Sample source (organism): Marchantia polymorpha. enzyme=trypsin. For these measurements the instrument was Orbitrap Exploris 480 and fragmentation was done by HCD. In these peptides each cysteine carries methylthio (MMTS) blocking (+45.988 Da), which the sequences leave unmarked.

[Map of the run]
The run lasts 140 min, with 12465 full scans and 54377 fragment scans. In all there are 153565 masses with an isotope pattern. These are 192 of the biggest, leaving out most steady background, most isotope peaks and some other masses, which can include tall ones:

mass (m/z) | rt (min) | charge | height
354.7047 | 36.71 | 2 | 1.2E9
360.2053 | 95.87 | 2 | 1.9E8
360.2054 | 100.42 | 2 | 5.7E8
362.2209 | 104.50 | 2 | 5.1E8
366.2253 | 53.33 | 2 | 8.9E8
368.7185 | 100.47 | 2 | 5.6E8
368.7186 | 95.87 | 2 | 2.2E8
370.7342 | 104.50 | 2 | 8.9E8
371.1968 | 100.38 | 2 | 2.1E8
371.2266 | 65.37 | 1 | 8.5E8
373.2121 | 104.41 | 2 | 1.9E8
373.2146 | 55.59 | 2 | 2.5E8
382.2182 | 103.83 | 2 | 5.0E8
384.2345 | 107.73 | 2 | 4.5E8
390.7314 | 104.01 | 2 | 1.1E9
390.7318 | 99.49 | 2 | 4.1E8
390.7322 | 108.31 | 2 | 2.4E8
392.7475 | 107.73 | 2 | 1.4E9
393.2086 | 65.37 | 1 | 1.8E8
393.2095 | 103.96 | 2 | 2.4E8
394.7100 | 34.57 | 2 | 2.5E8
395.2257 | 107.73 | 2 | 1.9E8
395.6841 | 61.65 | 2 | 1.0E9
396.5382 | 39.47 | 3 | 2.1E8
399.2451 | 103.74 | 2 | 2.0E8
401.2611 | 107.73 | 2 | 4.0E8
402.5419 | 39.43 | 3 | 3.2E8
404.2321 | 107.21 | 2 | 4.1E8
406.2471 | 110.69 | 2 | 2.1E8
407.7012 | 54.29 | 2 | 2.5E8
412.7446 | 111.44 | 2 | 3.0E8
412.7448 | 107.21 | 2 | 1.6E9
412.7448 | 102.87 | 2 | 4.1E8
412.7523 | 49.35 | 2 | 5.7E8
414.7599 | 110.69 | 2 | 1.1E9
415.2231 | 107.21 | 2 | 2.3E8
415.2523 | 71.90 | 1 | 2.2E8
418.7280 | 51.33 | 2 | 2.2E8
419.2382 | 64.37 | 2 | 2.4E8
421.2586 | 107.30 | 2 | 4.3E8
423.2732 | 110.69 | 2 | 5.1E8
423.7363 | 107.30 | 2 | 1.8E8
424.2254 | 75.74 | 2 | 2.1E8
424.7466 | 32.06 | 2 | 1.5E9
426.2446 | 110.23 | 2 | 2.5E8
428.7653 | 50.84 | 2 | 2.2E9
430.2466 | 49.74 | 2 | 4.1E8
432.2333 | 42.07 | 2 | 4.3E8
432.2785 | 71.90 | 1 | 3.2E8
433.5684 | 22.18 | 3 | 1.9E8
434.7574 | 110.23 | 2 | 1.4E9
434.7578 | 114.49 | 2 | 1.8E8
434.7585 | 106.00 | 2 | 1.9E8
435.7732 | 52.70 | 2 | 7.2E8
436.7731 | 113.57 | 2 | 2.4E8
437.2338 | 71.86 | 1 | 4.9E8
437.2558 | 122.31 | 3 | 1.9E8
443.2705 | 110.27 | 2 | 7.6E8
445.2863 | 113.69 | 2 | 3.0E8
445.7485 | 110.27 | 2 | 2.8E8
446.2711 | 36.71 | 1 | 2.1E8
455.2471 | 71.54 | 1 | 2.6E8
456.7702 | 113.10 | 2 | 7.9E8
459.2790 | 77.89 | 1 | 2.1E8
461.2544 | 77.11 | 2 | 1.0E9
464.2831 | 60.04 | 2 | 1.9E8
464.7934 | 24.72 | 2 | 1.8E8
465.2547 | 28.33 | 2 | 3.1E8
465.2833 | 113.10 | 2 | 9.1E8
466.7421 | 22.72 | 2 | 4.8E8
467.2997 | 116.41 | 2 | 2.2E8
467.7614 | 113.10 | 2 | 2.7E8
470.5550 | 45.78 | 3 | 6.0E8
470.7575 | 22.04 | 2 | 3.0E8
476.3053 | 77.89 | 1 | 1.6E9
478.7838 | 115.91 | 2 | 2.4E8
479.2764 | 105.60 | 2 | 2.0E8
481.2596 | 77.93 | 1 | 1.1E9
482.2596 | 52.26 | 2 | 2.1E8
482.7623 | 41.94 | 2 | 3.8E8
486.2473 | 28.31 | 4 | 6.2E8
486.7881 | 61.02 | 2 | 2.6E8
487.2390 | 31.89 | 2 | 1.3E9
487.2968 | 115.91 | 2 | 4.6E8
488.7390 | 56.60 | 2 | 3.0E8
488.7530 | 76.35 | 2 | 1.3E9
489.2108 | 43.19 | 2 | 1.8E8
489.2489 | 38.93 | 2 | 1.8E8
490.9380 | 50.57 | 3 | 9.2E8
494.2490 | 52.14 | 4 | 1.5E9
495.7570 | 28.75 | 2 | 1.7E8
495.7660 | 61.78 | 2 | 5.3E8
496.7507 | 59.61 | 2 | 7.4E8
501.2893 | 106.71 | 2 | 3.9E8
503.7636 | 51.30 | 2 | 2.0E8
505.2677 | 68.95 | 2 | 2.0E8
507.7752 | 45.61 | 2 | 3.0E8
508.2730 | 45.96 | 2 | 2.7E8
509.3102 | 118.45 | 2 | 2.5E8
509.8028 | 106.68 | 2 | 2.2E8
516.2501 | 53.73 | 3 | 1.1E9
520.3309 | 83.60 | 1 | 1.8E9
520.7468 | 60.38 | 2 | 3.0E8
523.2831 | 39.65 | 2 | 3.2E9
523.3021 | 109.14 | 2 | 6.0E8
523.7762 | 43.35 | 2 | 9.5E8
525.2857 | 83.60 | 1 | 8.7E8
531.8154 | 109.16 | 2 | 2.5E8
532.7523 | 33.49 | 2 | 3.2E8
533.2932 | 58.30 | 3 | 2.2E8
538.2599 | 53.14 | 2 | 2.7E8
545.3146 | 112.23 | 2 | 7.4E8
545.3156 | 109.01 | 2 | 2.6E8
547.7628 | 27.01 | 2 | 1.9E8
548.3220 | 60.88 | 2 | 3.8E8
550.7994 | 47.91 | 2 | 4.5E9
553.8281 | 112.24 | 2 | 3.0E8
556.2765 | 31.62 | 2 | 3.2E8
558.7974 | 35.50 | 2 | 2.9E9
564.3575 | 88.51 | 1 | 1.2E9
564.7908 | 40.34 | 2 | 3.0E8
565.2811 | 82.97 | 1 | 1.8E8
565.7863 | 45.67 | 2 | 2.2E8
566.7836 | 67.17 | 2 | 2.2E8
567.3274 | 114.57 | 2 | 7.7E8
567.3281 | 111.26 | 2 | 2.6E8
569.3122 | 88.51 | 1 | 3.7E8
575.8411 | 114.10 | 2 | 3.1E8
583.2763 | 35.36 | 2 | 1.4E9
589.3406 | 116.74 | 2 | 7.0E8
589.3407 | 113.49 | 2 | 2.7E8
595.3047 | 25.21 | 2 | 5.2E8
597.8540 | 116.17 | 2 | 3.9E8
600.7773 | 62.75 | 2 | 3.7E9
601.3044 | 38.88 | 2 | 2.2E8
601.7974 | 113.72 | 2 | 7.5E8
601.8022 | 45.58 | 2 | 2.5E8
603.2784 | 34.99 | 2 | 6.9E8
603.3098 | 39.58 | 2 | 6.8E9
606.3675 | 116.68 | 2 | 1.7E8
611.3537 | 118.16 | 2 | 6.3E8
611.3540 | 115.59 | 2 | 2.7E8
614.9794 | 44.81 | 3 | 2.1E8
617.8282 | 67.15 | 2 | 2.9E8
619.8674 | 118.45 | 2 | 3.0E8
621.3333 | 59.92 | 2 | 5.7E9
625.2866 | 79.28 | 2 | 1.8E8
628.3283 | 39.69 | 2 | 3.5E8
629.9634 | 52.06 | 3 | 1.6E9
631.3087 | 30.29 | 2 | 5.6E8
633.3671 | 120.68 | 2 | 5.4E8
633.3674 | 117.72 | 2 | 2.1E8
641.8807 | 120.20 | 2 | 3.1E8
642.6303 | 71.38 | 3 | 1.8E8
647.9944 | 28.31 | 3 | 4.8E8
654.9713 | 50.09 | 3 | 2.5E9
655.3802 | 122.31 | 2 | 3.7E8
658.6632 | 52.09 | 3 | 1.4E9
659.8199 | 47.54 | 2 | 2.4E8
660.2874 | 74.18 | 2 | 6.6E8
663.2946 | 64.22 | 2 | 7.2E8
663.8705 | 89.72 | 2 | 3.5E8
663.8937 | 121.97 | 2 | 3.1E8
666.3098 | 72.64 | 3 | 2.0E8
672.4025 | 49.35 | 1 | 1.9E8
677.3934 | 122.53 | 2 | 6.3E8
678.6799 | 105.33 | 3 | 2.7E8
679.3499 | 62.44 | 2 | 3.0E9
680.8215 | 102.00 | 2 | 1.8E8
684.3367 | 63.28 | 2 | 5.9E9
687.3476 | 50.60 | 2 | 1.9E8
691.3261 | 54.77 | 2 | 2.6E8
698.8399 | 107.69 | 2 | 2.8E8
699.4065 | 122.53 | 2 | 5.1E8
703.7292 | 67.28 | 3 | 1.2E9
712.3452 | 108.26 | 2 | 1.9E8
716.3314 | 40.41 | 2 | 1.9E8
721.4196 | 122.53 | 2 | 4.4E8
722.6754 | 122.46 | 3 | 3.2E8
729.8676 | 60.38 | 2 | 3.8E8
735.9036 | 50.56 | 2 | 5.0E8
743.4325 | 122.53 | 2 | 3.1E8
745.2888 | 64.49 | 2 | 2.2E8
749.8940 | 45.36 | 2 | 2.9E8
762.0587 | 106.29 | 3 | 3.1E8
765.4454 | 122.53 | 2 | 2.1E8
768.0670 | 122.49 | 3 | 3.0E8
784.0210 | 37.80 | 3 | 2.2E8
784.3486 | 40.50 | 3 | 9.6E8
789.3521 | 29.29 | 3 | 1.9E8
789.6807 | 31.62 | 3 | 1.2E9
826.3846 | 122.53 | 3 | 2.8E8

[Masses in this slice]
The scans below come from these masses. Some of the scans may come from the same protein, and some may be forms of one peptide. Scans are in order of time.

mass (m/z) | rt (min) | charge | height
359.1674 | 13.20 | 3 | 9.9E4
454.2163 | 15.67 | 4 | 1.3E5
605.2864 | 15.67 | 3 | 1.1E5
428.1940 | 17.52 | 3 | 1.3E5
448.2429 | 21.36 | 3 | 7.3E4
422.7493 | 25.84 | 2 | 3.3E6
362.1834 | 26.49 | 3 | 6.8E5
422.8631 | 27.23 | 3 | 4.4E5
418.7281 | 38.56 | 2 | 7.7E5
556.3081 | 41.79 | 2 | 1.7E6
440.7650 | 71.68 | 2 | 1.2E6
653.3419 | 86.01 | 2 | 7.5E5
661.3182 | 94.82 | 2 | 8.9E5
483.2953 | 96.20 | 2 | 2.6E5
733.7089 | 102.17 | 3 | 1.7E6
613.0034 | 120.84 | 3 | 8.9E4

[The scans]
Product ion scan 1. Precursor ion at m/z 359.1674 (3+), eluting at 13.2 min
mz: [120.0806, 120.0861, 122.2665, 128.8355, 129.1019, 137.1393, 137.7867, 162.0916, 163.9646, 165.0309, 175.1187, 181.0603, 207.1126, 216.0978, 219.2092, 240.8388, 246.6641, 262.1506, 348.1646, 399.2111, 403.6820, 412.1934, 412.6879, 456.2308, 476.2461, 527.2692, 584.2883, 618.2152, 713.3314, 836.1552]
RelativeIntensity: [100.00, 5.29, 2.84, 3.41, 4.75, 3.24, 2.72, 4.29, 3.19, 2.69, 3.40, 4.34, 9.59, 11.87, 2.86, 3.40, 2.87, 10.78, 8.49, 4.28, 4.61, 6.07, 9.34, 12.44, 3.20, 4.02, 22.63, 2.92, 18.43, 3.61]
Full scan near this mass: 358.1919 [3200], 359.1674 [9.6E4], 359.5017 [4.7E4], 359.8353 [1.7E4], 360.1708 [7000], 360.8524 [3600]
Peptide call: FSQEGAGHSR
Chance of being right: 99%
Protein: Uncharacterized protein (AXG93_1520s1430, A0A176VGD1)
Matched peaks: 175.1187 y1, 262.1506 y2, 399.2111 y3, 456.2308 y4, 527.2692 y5, 584.2883 y6, 713.3314 y7, 348.1646 y7-H2O 2+, 412.1934 y8-H2O 2+, 412.6879 y8-NH3 2+, 207.1126 a2, 216.0978 int(SQ), 120.0806 imm(F)

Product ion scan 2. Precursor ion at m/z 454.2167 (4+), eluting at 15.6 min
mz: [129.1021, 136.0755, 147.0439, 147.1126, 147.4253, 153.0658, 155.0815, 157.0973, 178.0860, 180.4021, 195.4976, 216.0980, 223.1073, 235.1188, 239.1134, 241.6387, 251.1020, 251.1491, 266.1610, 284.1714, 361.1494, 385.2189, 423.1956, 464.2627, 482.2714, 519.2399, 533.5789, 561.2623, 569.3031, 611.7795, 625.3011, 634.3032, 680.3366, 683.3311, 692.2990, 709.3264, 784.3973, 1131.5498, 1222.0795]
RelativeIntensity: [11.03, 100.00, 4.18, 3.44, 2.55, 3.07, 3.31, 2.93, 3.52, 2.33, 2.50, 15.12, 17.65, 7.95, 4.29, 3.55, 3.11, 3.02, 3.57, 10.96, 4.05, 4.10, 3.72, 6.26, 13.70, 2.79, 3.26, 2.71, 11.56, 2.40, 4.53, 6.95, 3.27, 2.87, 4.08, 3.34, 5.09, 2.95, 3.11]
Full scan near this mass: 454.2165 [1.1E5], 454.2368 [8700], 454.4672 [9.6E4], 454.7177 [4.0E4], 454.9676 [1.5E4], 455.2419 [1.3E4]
Peptide call: YSQAPHTSSASQSPTHK
Chance of being right: 99%
Protein: Protein kinase domain-containing protein (AXG93_3310s1170, A0A176W0X2)
Matched peaks: 147.1126 y1, 284.1714 y2, 385.2189 y3, 482.2714 y4, 241.6387 y4 2+, 569.3031 y5, 784.3973 y7, 634.3032 y12 2+, 251.1020 b2, 129.1021 y1-H2O, 266.1610 y2-H2O, 464.2627 y4-H2O, 680.3366 y6-NH3, 625.3011 y12-H2O 2+, 361.1494 b3-H2O, 223.1073 a2, 216.0980 int(SQ), 235.1188 int(PH), 239.1134 int(HT), 423.1956 int(PHTS), 136.0755 imm(Y)

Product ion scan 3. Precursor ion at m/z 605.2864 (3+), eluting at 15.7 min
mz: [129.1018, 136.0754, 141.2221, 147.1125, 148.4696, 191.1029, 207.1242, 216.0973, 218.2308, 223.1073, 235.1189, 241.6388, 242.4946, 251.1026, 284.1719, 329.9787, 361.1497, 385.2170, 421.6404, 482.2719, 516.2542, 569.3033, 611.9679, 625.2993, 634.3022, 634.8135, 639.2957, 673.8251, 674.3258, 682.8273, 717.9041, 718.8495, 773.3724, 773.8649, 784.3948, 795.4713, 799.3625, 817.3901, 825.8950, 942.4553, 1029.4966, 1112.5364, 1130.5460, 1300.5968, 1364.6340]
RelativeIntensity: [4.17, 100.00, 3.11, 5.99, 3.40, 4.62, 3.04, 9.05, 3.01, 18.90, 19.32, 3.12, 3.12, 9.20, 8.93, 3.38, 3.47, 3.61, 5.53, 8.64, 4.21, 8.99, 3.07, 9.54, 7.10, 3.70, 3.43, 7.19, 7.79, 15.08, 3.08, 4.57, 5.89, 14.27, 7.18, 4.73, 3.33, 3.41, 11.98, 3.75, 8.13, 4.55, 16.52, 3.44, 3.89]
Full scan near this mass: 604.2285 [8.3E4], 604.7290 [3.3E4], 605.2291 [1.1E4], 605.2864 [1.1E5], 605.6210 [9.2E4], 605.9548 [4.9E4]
Same neutral mass as scan 2, at another charge and at about the same time. Shared peaks include scan 2's y1, y2, y3, y4, y4 2+, y5, y7 and y12 2+.
Peptide call: YSQAPHTSSASQSPTHK
Chance of being right: 99%
Protein: Protein kinase domain-containing protein (AXG93_3310s1170, A0A176W0X2)
Matched peaks: 147.1125 y1, 284.1719 y2, 385.2170 y3, 482.2719 y4, 241.6388 y4 2+, 569.3033 y5, 784.3948 y7, 942.4553 y9, 1029.4966 y10, 1130.5460 y11, 634.3022 y12 2+, 1364.6340 y13, 682.8273 y13 2+, 825.8950 y16 2+, 251.1026 b2, 129.1018 y1-H2O, 1112.5364 y11-H2O, 625.2993 y12-H2O 2+, 673.8251 y13-H2O 2+, 674.3258 y13-NH3 2+, 773.3724 y15-H2O 2+, 773.8649 y15-NH3 2+, 817.3901 y16-NH3 2+, 361.1497 b3-H2O, 223.1073 a2, 207.1242 int(PH-CO), 216.0973 int(SQ), 235.1189 int(PH), 136.0754 imm(Y)

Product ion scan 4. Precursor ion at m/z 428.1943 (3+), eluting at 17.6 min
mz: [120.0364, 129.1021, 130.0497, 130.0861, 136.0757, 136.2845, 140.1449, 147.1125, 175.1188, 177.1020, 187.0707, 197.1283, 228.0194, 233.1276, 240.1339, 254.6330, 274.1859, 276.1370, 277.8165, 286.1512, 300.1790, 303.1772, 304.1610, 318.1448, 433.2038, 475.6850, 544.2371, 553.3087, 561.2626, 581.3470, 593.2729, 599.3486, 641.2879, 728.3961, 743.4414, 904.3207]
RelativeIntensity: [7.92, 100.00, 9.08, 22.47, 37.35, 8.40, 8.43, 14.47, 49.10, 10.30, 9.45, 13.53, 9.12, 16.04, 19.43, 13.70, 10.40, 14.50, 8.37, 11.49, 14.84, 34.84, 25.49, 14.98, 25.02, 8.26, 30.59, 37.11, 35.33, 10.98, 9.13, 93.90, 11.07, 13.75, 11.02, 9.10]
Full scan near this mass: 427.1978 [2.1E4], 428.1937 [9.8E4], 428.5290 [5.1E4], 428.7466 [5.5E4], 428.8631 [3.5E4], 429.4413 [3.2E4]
Peptide call: KM[Oxidation]PYGEQEER
Chance of being right: 99%
Protein: Protein kinase domain-containing protein (AXG93_3310s1170, A0A176W0X2)
Matched peaks: 175.1188 y1, 304.1610 y2, 433.2038 y3, 561.2626 y4, 276.1370 b2, 593.2729 b5, 286.1512 y2-H2O, 544.2371 y4-NH3, 318.1448 int(PYG), 136.0757 imm(Y)

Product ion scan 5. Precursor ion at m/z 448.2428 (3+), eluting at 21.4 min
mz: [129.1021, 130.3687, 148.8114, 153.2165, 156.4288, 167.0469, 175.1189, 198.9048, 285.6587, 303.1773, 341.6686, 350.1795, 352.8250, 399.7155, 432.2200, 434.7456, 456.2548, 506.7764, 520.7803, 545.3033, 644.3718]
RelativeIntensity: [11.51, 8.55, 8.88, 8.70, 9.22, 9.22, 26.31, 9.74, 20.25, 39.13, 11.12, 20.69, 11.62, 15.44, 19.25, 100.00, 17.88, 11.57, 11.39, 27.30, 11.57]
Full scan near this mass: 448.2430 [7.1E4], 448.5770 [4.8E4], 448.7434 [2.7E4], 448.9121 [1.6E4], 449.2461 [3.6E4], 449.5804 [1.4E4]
Peptide call: RRQEEVLEQR
Chance of being right: 99%
Protein: DEAD-box ATP-dependent RNA helicase 21 (AXG93_3040s1300, A0A176W1J4)
Matched peaks: 175.1189 y1, 303.1773 y2, 432.2200 y3, 545.3033 y4, 644.3718 y5, 285.6587 b4 2+, 350.1795 b5 2+, 399.7155 b6 2+, 456.2548 b7 2+, 520.7803 b8 2+, 341.6686 b5-NH3 2+

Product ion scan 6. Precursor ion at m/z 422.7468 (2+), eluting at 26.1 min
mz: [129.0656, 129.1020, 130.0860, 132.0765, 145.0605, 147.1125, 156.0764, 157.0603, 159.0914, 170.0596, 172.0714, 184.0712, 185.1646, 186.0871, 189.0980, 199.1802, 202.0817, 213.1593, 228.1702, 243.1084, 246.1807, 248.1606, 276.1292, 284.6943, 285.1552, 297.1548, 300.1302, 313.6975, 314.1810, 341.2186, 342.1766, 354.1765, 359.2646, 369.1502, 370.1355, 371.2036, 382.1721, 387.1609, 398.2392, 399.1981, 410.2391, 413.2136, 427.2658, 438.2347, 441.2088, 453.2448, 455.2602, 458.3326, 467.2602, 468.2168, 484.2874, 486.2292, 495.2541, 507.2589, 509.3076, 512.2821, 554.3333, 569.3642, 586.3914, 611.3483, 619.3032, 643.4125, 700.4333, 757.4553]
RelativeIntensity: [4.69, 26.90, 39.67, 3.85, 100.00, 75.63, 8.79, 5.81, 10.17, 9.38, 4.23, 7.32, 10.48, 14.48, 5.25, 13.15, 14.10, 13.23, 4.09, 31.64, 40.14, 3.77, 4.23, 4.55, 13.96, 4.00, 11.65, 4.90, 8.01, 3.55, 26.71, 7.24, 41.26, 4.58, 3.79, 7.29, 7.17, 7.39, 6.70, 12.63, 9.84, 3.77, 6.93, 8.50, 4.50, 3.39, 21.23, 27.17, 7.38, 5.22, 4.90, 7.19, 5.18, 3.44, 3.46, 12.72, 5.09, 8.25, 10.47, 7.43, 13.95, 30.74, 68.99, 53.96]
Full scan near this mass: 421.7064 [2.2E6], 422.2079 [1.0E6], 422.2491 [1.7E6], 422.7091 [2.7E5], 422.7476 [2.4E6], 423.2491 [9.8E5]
Peptide call: SGGGQVLVK
Chance of being right: 99%
Protein: non-specific serine/threonine protein kinase (Mp_3g17970, A0AAF6B215)
Matched peaks: 147.1125 y1, 246.1807 y2, 359.2646 y3, 458.3326 y4, 586.3914 y5, 643.4125 y6, 700.4333 y7, 757.4553 y8, 145.0605 b2, 202.0817 b3, 387.1609 b5, 486.2292 b6, 129.1020 y1-H2O, 130.0860 y1-NH3, 228.1702 y2-H2O, 569.3642 y5-NH3, 313.6975 y6-NH3 2+, 184.0712 b3-H2O, 369.1502 b5-H2O, 370.1355 b5-NH3, 468.2168 b6-H2O, 172.0714 int(GGG), 185.1646 int(VL-CO), 186.0871 int(GQ), 213.1593 int(VL), 243.1084 int(GGQ), 285.1552 int(GQV), 300.1302 int(GGGQ), 341.2186 int(QVL), 342.1766 int(GGQV), 398.2392 int(GQVL)

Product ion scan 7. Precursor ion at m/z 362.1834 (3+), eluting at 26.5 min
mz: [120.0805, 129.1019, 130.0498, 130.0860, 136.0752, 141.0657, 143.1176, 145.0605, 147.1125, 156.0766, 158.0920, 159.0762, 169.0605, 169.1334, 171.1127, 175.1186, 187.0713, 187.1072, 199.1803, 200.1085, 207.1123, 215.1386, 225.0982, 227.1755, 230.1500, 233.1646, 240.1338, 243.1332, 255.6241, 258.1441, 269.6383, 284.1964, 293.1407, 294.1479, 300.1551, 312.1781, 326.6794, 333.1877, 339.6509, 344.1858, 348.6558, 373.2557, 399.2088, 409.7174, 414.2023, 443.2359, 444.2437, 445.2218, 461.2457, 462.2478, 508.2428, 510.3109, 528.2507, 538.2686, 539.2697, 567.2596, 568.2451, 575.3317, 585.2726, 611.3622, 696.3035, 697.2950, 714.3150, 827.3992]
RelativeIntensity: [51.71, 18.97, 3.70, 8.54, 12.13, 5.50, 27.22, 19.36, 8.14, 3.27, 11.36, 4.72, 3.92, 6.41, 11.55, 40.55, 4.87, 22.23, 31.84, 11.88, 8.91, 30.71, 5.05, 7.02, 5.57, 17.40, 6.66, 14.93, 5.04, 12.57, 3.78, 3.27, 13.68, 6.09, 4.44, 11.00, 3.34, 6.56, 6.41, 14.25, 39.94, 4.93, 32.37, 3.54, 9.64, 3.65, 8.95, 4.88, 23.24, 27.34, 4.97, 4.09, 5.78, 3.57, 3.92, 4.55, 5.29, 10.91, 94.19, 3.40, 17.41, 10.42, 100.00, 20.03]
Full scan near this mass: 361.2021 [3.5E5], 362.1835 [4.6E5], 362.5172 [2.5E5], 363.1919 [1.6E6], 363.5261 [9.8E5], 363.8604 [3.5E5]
Peptide call: SGLIEGESHR
Chance of being right: 99%
Protein: 2Fe-2S ferredoxin-type domain-containing protein (AXG93_2189s1160, A0A176WT78)
Matched peaks: 175.1186 y1, 312.1781 y2, 399.2088 y3, 200.1085 y3 2+, 528.2507 y4, 585.2726 y5, 293.1407 y5 2+, 714.3150 y6, 827.3992 y7, 414.2023 y7 2+, 145.0605 b2, 258.1441 b3, 158.0920 y1-NH3, 255.6241 y4-H2O 2+, 567.2596 y5-H2O, 568.2451 y5-NH3, 696.3035 y6-H2O, 697.2950 y6-NH3, 348.6558 y6-H2O 2+, 240.1338 b3-H2O, 230.1500 a3, 143.1176 int(GL-CO), 159.0762 int(EG-CO), 169.0605 int(EG-H2O), 171.1127 int(GL), 187.0713 int(EG), 199.1803 int(LI-CO), 215.1386 int(IE-CO), 225.0982 int(SH), 227.1755 int(LI), 243.1332 int(IE), 284.1964 int(GLI), 300.1551 int(IEG)

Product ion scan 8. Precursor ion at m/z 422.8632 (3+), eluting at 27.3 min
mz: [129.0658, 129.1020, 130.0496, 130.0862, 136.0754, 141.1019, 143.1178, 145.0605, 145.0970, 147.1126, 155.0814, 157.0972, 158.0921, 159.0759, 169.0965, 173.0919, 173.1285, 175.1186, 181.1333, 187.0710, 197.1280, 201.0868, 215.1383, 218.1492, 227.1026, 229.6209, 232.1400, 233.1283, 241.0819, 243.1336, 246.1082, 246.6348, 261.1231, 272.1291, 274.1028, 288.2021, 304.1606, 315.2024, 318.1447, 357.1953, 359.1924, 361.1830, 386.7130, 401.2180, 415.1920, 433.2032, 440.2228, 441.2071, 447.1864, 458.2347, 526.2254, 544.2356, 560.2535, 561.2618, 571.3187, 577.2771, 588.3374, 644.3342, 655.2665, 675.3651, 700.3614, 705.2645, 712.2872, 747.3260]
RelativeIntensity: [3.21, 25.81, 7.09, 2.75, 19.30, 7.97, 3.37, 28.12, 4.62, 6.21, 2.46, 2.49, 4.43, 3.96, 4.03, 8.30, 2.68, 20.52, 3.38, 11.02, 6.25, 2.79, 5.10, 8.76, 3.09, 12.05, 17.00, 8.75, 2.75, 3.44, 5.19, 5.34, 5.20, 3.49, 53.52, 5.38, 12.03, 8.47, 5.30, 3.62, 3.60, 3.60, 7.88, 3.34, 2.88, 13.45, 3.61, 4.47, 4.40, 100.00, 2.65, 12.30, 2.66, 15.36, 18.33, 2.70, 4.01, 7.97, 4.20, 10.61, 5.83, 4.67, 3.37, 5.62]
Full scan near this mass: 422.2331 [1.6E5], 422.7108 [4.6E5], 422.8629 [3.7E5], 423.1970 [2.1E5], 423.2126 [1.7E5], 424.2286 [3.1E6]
Compared with scan 4, this peptide measures about 15.99 Da lighter. Shared peaks include scan 4's y1, y2, y3 and y4. Moved by the same mass: that scan's b5 to 577.2771.
Peptide call: KMPYGEQEER
Chance of being right: 99%
Protein: Protein kinase domain-containing protein (AXG93_3310s1170, A0A176W0X2)
Matched peaks: 175.1186 y1, 304.1606 y2, 433.2032 y3, 561.2618 y4, 747.3260 y6, 357.1953 b3, 577.2771 b5, 158.0921 y1-NH3, 415.1920 y3-H2O, 544.2356 y4-NH3, 272.1291 y4-H2O 2+, 447.1864 y7-NH3 2+, 560.2535 b5-NH3, 318.1447 int(PYG), 136.0754 imm(Y)
Looks chimeric with: SGEIPEGR/2 at m/z 422.71, with 145.0605 b2, 232.1400 y2, 274.1028 b3, 361.1830 y3, 458.2347 y4, 571.3187 y5, 700.3614 y6

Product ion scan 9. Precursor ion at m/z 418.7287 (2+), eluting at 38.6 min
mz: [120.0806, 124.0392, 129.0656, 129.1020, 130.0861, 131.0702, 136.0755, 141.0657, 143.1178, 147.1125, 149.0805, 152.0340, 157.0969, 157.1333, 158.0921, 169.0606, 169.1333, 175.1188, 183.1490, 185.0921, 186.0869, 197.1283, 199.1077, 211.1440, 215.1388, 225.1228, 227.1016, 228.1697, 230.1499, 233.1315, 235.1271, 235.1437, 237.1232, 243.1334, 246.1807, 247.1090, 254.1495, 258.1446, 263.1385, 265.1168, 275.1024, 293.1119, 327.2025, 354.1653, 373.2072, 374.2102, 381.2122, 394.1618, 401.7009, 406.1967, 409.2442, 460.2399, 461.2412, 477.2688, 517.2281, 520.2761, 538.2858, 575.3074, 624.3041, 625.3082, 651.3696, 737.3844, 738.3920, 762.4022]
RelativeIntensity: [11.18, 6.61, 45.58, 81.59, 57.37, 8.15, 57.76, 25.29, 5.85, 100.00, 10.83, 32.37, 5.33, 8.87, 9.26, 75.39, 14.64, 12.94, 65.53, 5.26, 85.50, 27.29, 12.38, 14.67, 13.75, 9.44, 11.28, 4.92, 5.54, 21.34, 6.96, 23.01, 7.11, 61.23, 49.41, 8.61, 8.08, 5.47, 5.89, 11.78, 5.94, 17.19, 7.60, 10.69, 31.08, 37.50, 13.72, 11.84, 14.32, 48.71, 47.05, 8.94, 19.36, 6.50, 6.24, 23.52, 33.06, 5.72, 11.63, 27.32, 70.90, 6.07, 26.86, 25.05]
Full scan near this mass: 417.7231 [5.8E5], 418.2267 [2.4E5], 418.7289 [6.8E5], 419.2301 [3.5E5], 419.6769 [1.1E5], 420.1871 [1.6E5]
Peptide call: GQLEYVK
Chance of being right: 90%
Protein: ABC transporter domain-containing protein (AXG93_3483s1090, A0A176WB97)
Matched peaks: 147.1125 y1, 246.1807 y2, 409.2442 y3, 538.2858 y4, 651.3696 y5, 186.0869 b2, 129.1020 y1-H2O, 130.0861 y1-NH3, 228.1697 y2-H2O, 520.2761 y4-H2O, 762.4022 y6-NH3, 381.2122 y6-H2O 2+, 169.0606 b2-NH3, 158.0921 a2, 215.1388 int(LE-CO), 225.1228 int(LE-H2O), 235.1437 int(YV-CO), 243.1334 int(LE), 263.1385 int(YV), 265.1168 int(EY-CO), 275.1024 int(EY-H2O), 293.1119 int(EY), 406.1967 int(LEY), 136.0755 imm(Y)

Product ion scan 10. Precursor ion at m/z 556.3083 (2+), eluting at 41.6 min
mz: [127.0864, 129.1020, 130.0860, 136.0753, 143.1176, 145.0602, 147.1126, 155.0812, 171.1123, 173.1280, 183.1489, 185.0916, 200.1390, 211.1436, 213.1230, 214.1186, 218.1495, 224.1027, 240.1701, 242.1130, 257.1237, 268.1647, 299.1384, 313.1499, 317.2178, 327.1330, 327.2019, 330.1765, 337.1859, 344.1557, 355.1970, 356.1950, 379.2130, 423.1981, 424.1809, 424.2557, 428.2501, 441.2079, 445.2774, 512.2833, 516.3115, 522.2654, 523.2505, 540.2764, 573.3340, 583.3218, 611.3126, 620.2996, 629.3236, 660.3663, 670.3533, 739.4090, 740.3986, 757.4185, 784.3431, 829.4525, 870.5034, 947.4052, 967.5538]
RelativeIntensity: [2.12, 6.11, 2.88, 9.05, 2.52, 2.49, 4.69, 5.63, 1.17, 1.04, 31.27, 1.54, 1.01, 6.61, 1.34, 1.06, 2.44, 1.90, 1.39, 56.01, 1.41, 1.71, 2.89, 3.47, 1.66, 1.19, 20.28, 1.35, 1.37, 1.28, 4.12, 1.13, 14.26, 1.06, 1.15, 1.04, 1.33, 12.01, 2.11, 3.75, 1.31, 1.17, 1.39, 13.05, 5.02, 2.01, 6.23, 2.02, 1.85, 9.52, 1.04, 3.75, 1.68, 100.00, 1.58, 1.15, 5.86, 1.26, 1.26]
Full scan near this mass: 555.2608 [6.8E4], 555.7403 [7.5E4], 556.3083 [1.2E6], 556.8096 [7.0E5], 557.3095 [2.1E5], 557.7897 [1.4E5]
Peptide call: SGPLPSGAQVAK
Chance of being right: 99%
Protein: Protein kinase domain-containing protein (AXG93_3310s1170, A0A176W0X2)
Matched peaks: 147.1126 y1, 218.1495 y2, 317.2178 y3, 445.2774 y4, 516.3115 y5, 573.3340 y6, 660.3663 y7, 757.4185 y8, 379.2130 y8 2+, 870.5034 y9, 967.5538 y10, 145.0602 b2, 242.1130 b3, 355.1970 b4, 129.1020 y1-H2O, 130.0860 y1-NH3, 200.1390 y2-H2O, 428.2501 y4-NH3, 739.4090 y8-H2O, 740.3986 y8-NH3, 224.1027 b3-H2O, 337.1859 b4-H2O, 214.1186 a3, 327.2019 a4, 127.0864 int(GP-CO), 143.1176 int(VA-CO), 155.0812 int(GP), 171.1123 int(VA), 183.1489 int(PL-CO), 185.0916 int(PS), 211.1436 int(PL), 257.1237 int(GAQ), 268.1647 int(GPL), 313.1499 int(PSGA), 344.1557 int(SGAQ), 356.1950 int(GAQV), 441.2079 int(PSGAQ), 540.2764 int(PSGAQV)

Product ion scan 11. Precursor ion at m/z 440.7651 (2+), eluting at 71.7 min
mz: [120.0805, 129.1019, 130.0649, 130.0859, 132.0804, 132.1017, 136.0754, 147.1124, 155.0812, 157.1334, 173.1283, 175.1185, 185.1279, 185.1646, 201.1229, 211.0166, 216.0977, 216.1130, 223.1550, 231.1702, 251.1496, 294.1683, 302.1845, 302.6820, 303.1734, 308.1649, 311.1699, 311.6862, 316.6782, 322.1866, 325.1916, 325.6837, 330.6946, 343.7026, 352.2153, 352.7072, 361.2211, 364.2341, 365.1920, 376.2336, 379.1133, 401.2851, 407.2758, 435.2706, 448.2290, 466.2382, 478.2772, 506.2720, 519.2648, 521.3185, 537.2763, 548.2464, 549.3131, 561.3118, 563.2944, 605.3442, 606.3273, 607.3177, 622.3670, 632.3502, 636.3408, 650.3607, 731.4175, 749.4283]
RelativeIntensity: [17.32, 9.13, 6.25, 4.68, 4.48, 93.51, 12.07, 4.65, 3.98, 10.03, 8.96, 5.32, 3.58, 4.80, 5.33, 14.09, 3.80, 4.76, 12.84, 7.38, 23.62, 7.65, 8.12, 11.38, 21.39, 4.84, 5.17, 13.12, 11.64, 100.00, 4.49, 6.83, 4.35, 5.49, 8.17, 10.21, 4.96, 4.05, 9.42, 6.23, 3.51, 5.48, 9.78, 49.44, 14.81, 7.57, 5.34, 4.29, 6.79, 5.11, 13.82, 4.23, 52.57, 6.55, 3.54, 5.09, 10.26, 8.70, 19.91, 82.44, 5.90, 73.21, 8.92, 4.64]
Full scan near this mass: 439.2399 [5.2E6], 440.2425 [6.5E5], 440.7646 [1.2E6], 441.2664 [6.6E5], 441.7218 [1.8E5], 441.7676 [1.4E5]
Peptide call: ALHINTVL
Chance of being right: 99%
Protein: non-specific serine/threonine protein kinase (Mp_3g17970, A0AAF6B215)
Matched peaks: 132.1017 y1, 231.1702 y2, 185.1279 b2, 322.1866 b3, 435.2706 b4, 549.3131 b5, 650.3607 b6, 325.6837 b6 2+, 749.4283 b7, 632.3502 b6-H2O, 316.6782 b6-H2O 2+, 731.4175 b7-H2O, 157.1334 a2, 407.2758 a4, 521.3185 a5, 622.3670 a6, 173.1283 int(TV-CO), 201.1229 int(TV), 216.0977 int(NT), 223.1550 int(LH-CO), 251.1496 int(LH), 364.2341 int(LHI), 365.1920 int(HIN), 466.2382 int(HINT), 478.2772 int(LHIN)

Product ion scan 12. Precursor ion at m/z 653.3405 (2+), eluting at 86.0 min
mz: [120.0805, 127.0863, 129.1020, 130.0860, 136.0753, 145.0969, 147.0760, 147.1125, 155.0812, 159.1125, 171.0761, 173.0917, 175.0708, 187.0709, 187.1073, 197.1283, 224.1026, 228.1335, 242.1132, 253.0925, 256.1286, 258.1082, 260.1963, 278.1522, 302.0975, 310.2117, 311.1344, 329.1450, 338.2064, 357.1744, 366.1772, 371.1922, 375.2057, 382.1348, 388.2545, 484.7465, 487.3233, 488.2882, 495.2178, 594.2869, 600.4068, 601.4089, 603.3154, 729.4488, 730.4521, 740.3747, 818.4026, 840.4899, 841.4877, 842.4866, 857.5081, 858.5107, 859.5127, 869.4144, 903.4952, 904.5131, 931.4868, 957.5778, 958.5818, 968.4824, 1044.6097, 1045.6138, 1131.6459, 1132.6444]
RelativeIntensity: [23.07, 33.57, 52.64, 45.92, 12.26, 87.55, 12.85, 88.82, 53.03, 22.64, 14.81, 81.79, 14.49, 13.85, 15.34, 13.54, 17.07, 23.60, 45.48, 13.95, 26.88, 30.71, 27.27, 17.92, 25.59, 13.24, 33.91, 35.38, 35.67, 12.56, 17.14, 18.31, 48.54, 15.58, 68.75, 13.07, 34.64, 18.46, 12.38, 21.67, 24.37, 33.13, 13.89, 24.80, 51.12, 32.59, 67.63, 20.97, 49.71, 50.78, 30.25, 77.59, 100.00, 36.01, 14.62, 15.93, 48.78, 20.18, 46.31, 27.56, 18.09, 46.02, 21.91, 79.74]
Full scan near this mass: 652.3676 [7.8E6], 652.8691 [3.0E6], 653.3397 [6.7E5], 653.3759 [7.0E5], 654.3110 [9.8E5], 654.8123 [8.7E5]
Peptide call: [Gln->pyro-Glu]-QLIVEHDLPMK
Chance of being right: 90%
Protein: non-specific serine/threonine protein kinase (Mp_3g17970, A0AAF6B215)
Matched peaks: 147.1125 y1, 278.1522 y2, 375.2057 y3, 488.2882 y4, 603.3154 y5, 740.3747 y6, 869.4144 y7, 968.4824 y8, 484.7465 y8 2+, 338.2064 b3, 818.4026 b7, 931.4868 b8, 129.1020 y1-H2O, 130.0860 y1-NH3, 197.1283 a2, 310.2117 a3, 903.4952 a8, 366.1772 int(VEH), 382.1348 int(EHD), 495.2178 int(EHDL)
Looks chimeric with: ATSSVQELVGALK/2 at m/z 651.87, with 173.0917 b2, 260.1963 y2, 388.2545 y4, 487.3233 y5, 600.4068 y6, 729.4488 y7, 857.5081 y8

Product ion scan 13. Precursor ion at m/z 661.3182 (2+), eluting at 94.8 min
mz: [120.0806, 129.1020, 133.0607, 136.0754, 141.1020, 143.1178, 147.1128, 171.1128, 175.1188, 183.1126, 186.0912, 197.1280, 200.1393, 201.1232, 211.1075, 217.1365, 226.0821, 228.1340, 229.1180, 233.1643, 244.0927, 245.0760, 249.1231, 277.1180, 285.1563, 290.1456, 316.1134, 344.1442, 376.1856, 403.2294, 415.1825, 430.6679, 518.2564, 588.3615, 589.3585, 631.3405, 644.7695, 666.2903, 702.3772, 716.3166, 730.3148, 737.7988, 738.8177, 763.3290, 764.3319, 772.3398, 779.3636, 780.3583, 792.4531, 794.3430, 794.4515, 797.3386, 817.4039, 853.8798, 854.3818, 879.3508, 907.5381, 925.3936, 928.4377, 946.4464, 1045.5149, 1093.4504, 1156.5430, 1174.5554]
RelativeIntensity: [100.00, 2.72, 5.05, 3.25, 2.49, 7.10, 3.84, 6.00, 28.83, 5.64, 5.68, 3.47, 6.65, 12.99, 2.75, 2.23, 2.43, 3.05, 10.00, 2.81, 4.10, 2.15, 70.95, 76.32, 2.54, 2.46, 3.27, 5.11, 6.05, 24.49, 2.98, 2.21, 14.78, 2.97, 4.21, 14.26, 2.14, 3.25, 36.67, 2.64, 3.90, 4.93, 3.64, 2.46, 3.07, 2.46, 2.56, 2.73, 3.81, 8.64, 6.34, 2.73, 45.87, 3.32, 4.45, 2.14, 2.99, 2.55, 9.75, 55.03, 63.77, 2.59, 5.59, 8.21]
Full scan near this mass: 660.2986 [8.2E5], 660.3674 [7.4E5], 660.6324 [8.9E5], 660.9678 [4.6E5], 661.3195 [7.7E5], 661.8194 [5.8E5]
Peptide call: FEVEDALDLDR
Chance of being right: 99%
Protein: Protein kinase domain-containing protein (AXG93_3310s1170, A0A176W0X2)
Matched peaks: 175.1188 y1, 290.1456 y2, 403.2294 y3, 518.2564 y4, 631.3405 y5, 702.3772 y6, 817.4039 y7, 946.4464 y8, 1045.5149 y9, 1174.5554 y10, 277.1180 b2, 376.1856 b3, 928.4377 y8-H2O, 1156.5430 y10-H2O, 249.1231 a2, 201.1232 int(EV-CO), 211.1075 int(EV-H2O), 229.1180 int(EV), 245.0760 int(ED), 316.1134 int(EDA), 344.1442 int(VED), 415.1825 int(VEDA), 120.0806 imm(F)

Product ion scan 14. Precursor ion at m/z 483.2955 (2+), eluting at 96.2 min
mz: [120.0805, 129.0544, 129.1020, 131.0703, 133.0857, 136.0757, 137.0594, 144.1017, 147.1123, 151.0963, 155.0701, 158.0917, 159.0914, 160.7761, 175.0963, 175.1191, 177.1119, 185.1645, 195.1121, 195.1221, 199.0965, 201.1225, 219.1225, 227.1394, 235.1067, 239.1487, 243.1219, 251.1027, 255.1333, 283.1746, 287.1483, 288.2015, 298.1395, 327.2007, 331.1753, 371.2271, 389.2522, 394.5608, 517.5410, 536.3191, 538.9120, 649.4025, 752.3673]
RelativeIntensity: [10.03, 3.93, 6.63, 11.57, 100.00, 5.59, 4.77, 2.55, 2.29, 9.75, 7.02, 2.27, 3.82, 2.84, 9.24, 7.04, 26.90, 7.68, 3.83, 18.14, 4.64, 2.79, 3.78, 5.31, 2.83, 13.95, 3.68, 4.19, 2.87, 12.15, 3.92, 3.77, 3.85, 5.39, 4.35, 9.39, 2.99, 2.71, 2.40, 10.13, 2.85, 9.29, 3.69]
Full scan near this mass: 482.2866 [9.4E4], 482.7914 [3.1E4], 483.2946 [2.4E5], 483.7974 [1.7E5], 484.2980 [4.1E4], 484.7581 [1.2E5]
Peptide call: not identified

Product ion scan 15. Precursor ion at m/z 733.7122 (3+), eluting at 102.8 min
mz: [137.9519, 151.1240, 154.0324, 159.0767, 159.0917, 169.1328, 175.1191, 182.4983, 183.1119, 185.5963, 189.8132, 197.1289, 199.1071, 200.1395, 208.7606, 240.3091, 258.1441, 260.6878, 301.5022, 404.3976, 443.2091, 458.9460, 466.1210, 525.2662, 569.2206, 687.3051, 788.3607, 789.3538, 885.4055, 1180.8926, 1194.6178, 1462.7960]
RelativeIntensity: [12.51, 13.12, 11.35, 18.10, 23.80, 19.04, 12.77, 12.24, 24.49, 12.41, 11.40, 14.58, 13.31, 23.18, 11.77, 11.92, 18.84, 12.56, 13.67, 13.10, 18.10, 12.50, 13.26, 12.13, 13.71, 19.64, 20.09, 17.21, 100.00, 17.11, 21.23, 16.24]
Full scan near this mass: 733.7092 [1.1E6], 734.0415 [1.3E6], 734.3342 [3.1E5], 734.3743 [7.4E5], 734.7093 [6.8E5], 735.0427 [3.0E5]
Peptide call: no reliable match

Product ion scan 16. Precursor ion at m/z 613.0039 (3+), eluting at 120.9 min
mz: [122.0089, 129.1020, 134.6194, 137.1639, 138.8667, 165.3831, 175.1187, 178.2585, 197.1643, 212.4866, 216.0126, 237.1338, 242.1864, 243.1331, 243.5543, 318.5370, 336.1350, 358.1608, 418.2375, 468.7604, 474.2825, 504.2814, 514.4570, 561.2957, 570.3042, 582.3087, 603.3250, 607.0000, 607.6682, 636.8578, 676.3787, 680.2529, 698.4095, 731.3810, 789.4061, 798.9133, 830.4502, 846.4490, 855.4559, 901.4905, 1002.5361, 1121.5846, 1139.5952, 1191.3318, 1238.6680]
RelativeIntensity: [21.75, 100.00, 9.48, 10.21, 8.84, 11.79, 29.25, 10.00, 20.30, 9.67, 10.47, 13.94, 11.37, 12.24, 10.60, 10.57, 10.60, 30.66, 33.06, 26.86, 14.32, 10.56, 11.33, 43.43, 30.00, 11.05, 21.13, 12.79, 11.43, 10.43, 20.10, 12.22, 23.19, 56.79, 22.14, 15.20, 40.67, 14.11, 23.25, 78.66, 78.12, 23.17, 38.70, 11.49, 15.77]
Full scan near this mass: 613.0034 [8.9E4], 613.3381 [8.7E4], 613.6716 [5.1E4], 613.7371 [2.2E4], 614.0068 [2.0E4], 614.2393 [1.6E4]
Peptide call: KLEDLVHTAVQELWR
Chance of being right: 99%
Protein: Uncharacterized protein (Mp_5g00410, A0AAF6BDF8)
Matched peaks: 175.1187 y1, 474.2825 y3, 603.3250 y4, 731.3810 y5, 830.4502 y6, 901.4905 y7, 1002.5361 y8, 1139.5952 y9, 570.3042 y9 2+, 1238.6680 y10, 676.3787 y11 2+, 242.1864 b2, 698.4095 b6, 418.2375 b7 2+, 468.7604 b8 2+, 504.2814 b9 2+, 1121.5846 y9-H2O, 561.2957 y9-H2O 2+, 789.4061 y13-H2O 2+, 846.4490 y14-NH3 2+, 582.3087 b5-NH3, 607.0000 precursor-H2O 3+, 237.1338 int(VH), 243.1331 int(LE), 358.1608 int(LED)

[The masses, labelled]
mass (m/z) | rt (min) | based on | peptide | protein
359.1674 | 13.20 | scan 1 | FSQEGAGHSR | Uncharacterized protein (A0A176VGD1)
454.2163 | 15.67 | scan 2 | YSQAPHTSSASQSPTHK | Protein kinase domain-containing protein (A0A176W0X2)
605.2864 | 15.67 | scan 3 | YSQAPHTSSASQSPTHK | Protein kinase domain-containing protein (A0A176W0X2)
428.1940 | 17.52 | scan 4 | KM[Oxidation]PYGEQEER | Protein kinase domain-containing protein (A0A176W0X2)
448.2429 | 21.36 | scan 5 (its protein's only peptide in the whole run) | RRQEEVLEQR | DEAD-box ATP-dependent RNA helicase 21 (A0A176W1J4) (rests on one peptide)
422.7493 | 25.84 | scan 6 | SGGGQVLVK | non-specific serine/threonine protein kinase (A0AAF6B215)
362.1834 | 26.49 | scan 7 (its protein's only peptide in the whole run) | SGLIEGESHR | 2Fe-2S ferredoxin-type domain-containing protein (A0A176WT78) (rests on one peptide)
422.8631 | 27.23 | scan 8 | KMPYGEQEER | Protein kinase domain-containing protein (A0A176W0X2)
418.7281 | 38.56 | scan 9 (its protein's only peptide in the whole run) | GQLEYVK | ABC transporter domain-containing protein (A0A176WB97) (rests on one peptide)
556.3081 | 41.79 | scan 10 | SGPLPSGAQVAK | Protein kinase domain-containing protein (A0A176W0X2)
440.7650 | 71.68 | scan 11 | ALHINTVL | non-specific serine/threonine protein kinase (A0AAF6B215)
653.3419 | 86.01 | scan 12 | [Gln->pyro-Glu]-QLIVEHDLPMK | non-specific serine/threonine protein kinase (A0AAF6B215)
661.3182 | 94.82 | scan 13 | FEVEDALDLDR | Protein kinase domain-containing protein (A0A176W0X2)
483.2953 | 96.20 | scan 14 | unassigned | -
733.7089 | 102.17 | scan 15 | unassigned | -
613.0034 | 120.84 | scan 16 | KLEDLVHTAVQELWR | Uncharacterized protein (A0AAF6BDF8)

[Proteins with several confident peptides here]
- Scans 2, 3, 4, 8, 10 and 13: 4 peptides of Protein kinase domain-containing protein (AXG93_3310s1170, A0A176W0X2). These scans cover residues 325-334, 436-447, 474-484 and 642-658 of its 795 residues.
- Scans 6, 11 and 12: 3 peptides of non-specific serine/threonine protein kinase (Mp_3g17970, A0AAF6B215). These scans cover residues 1455-1465, 1479-1487 and 1496-1503 of its 1503 residues.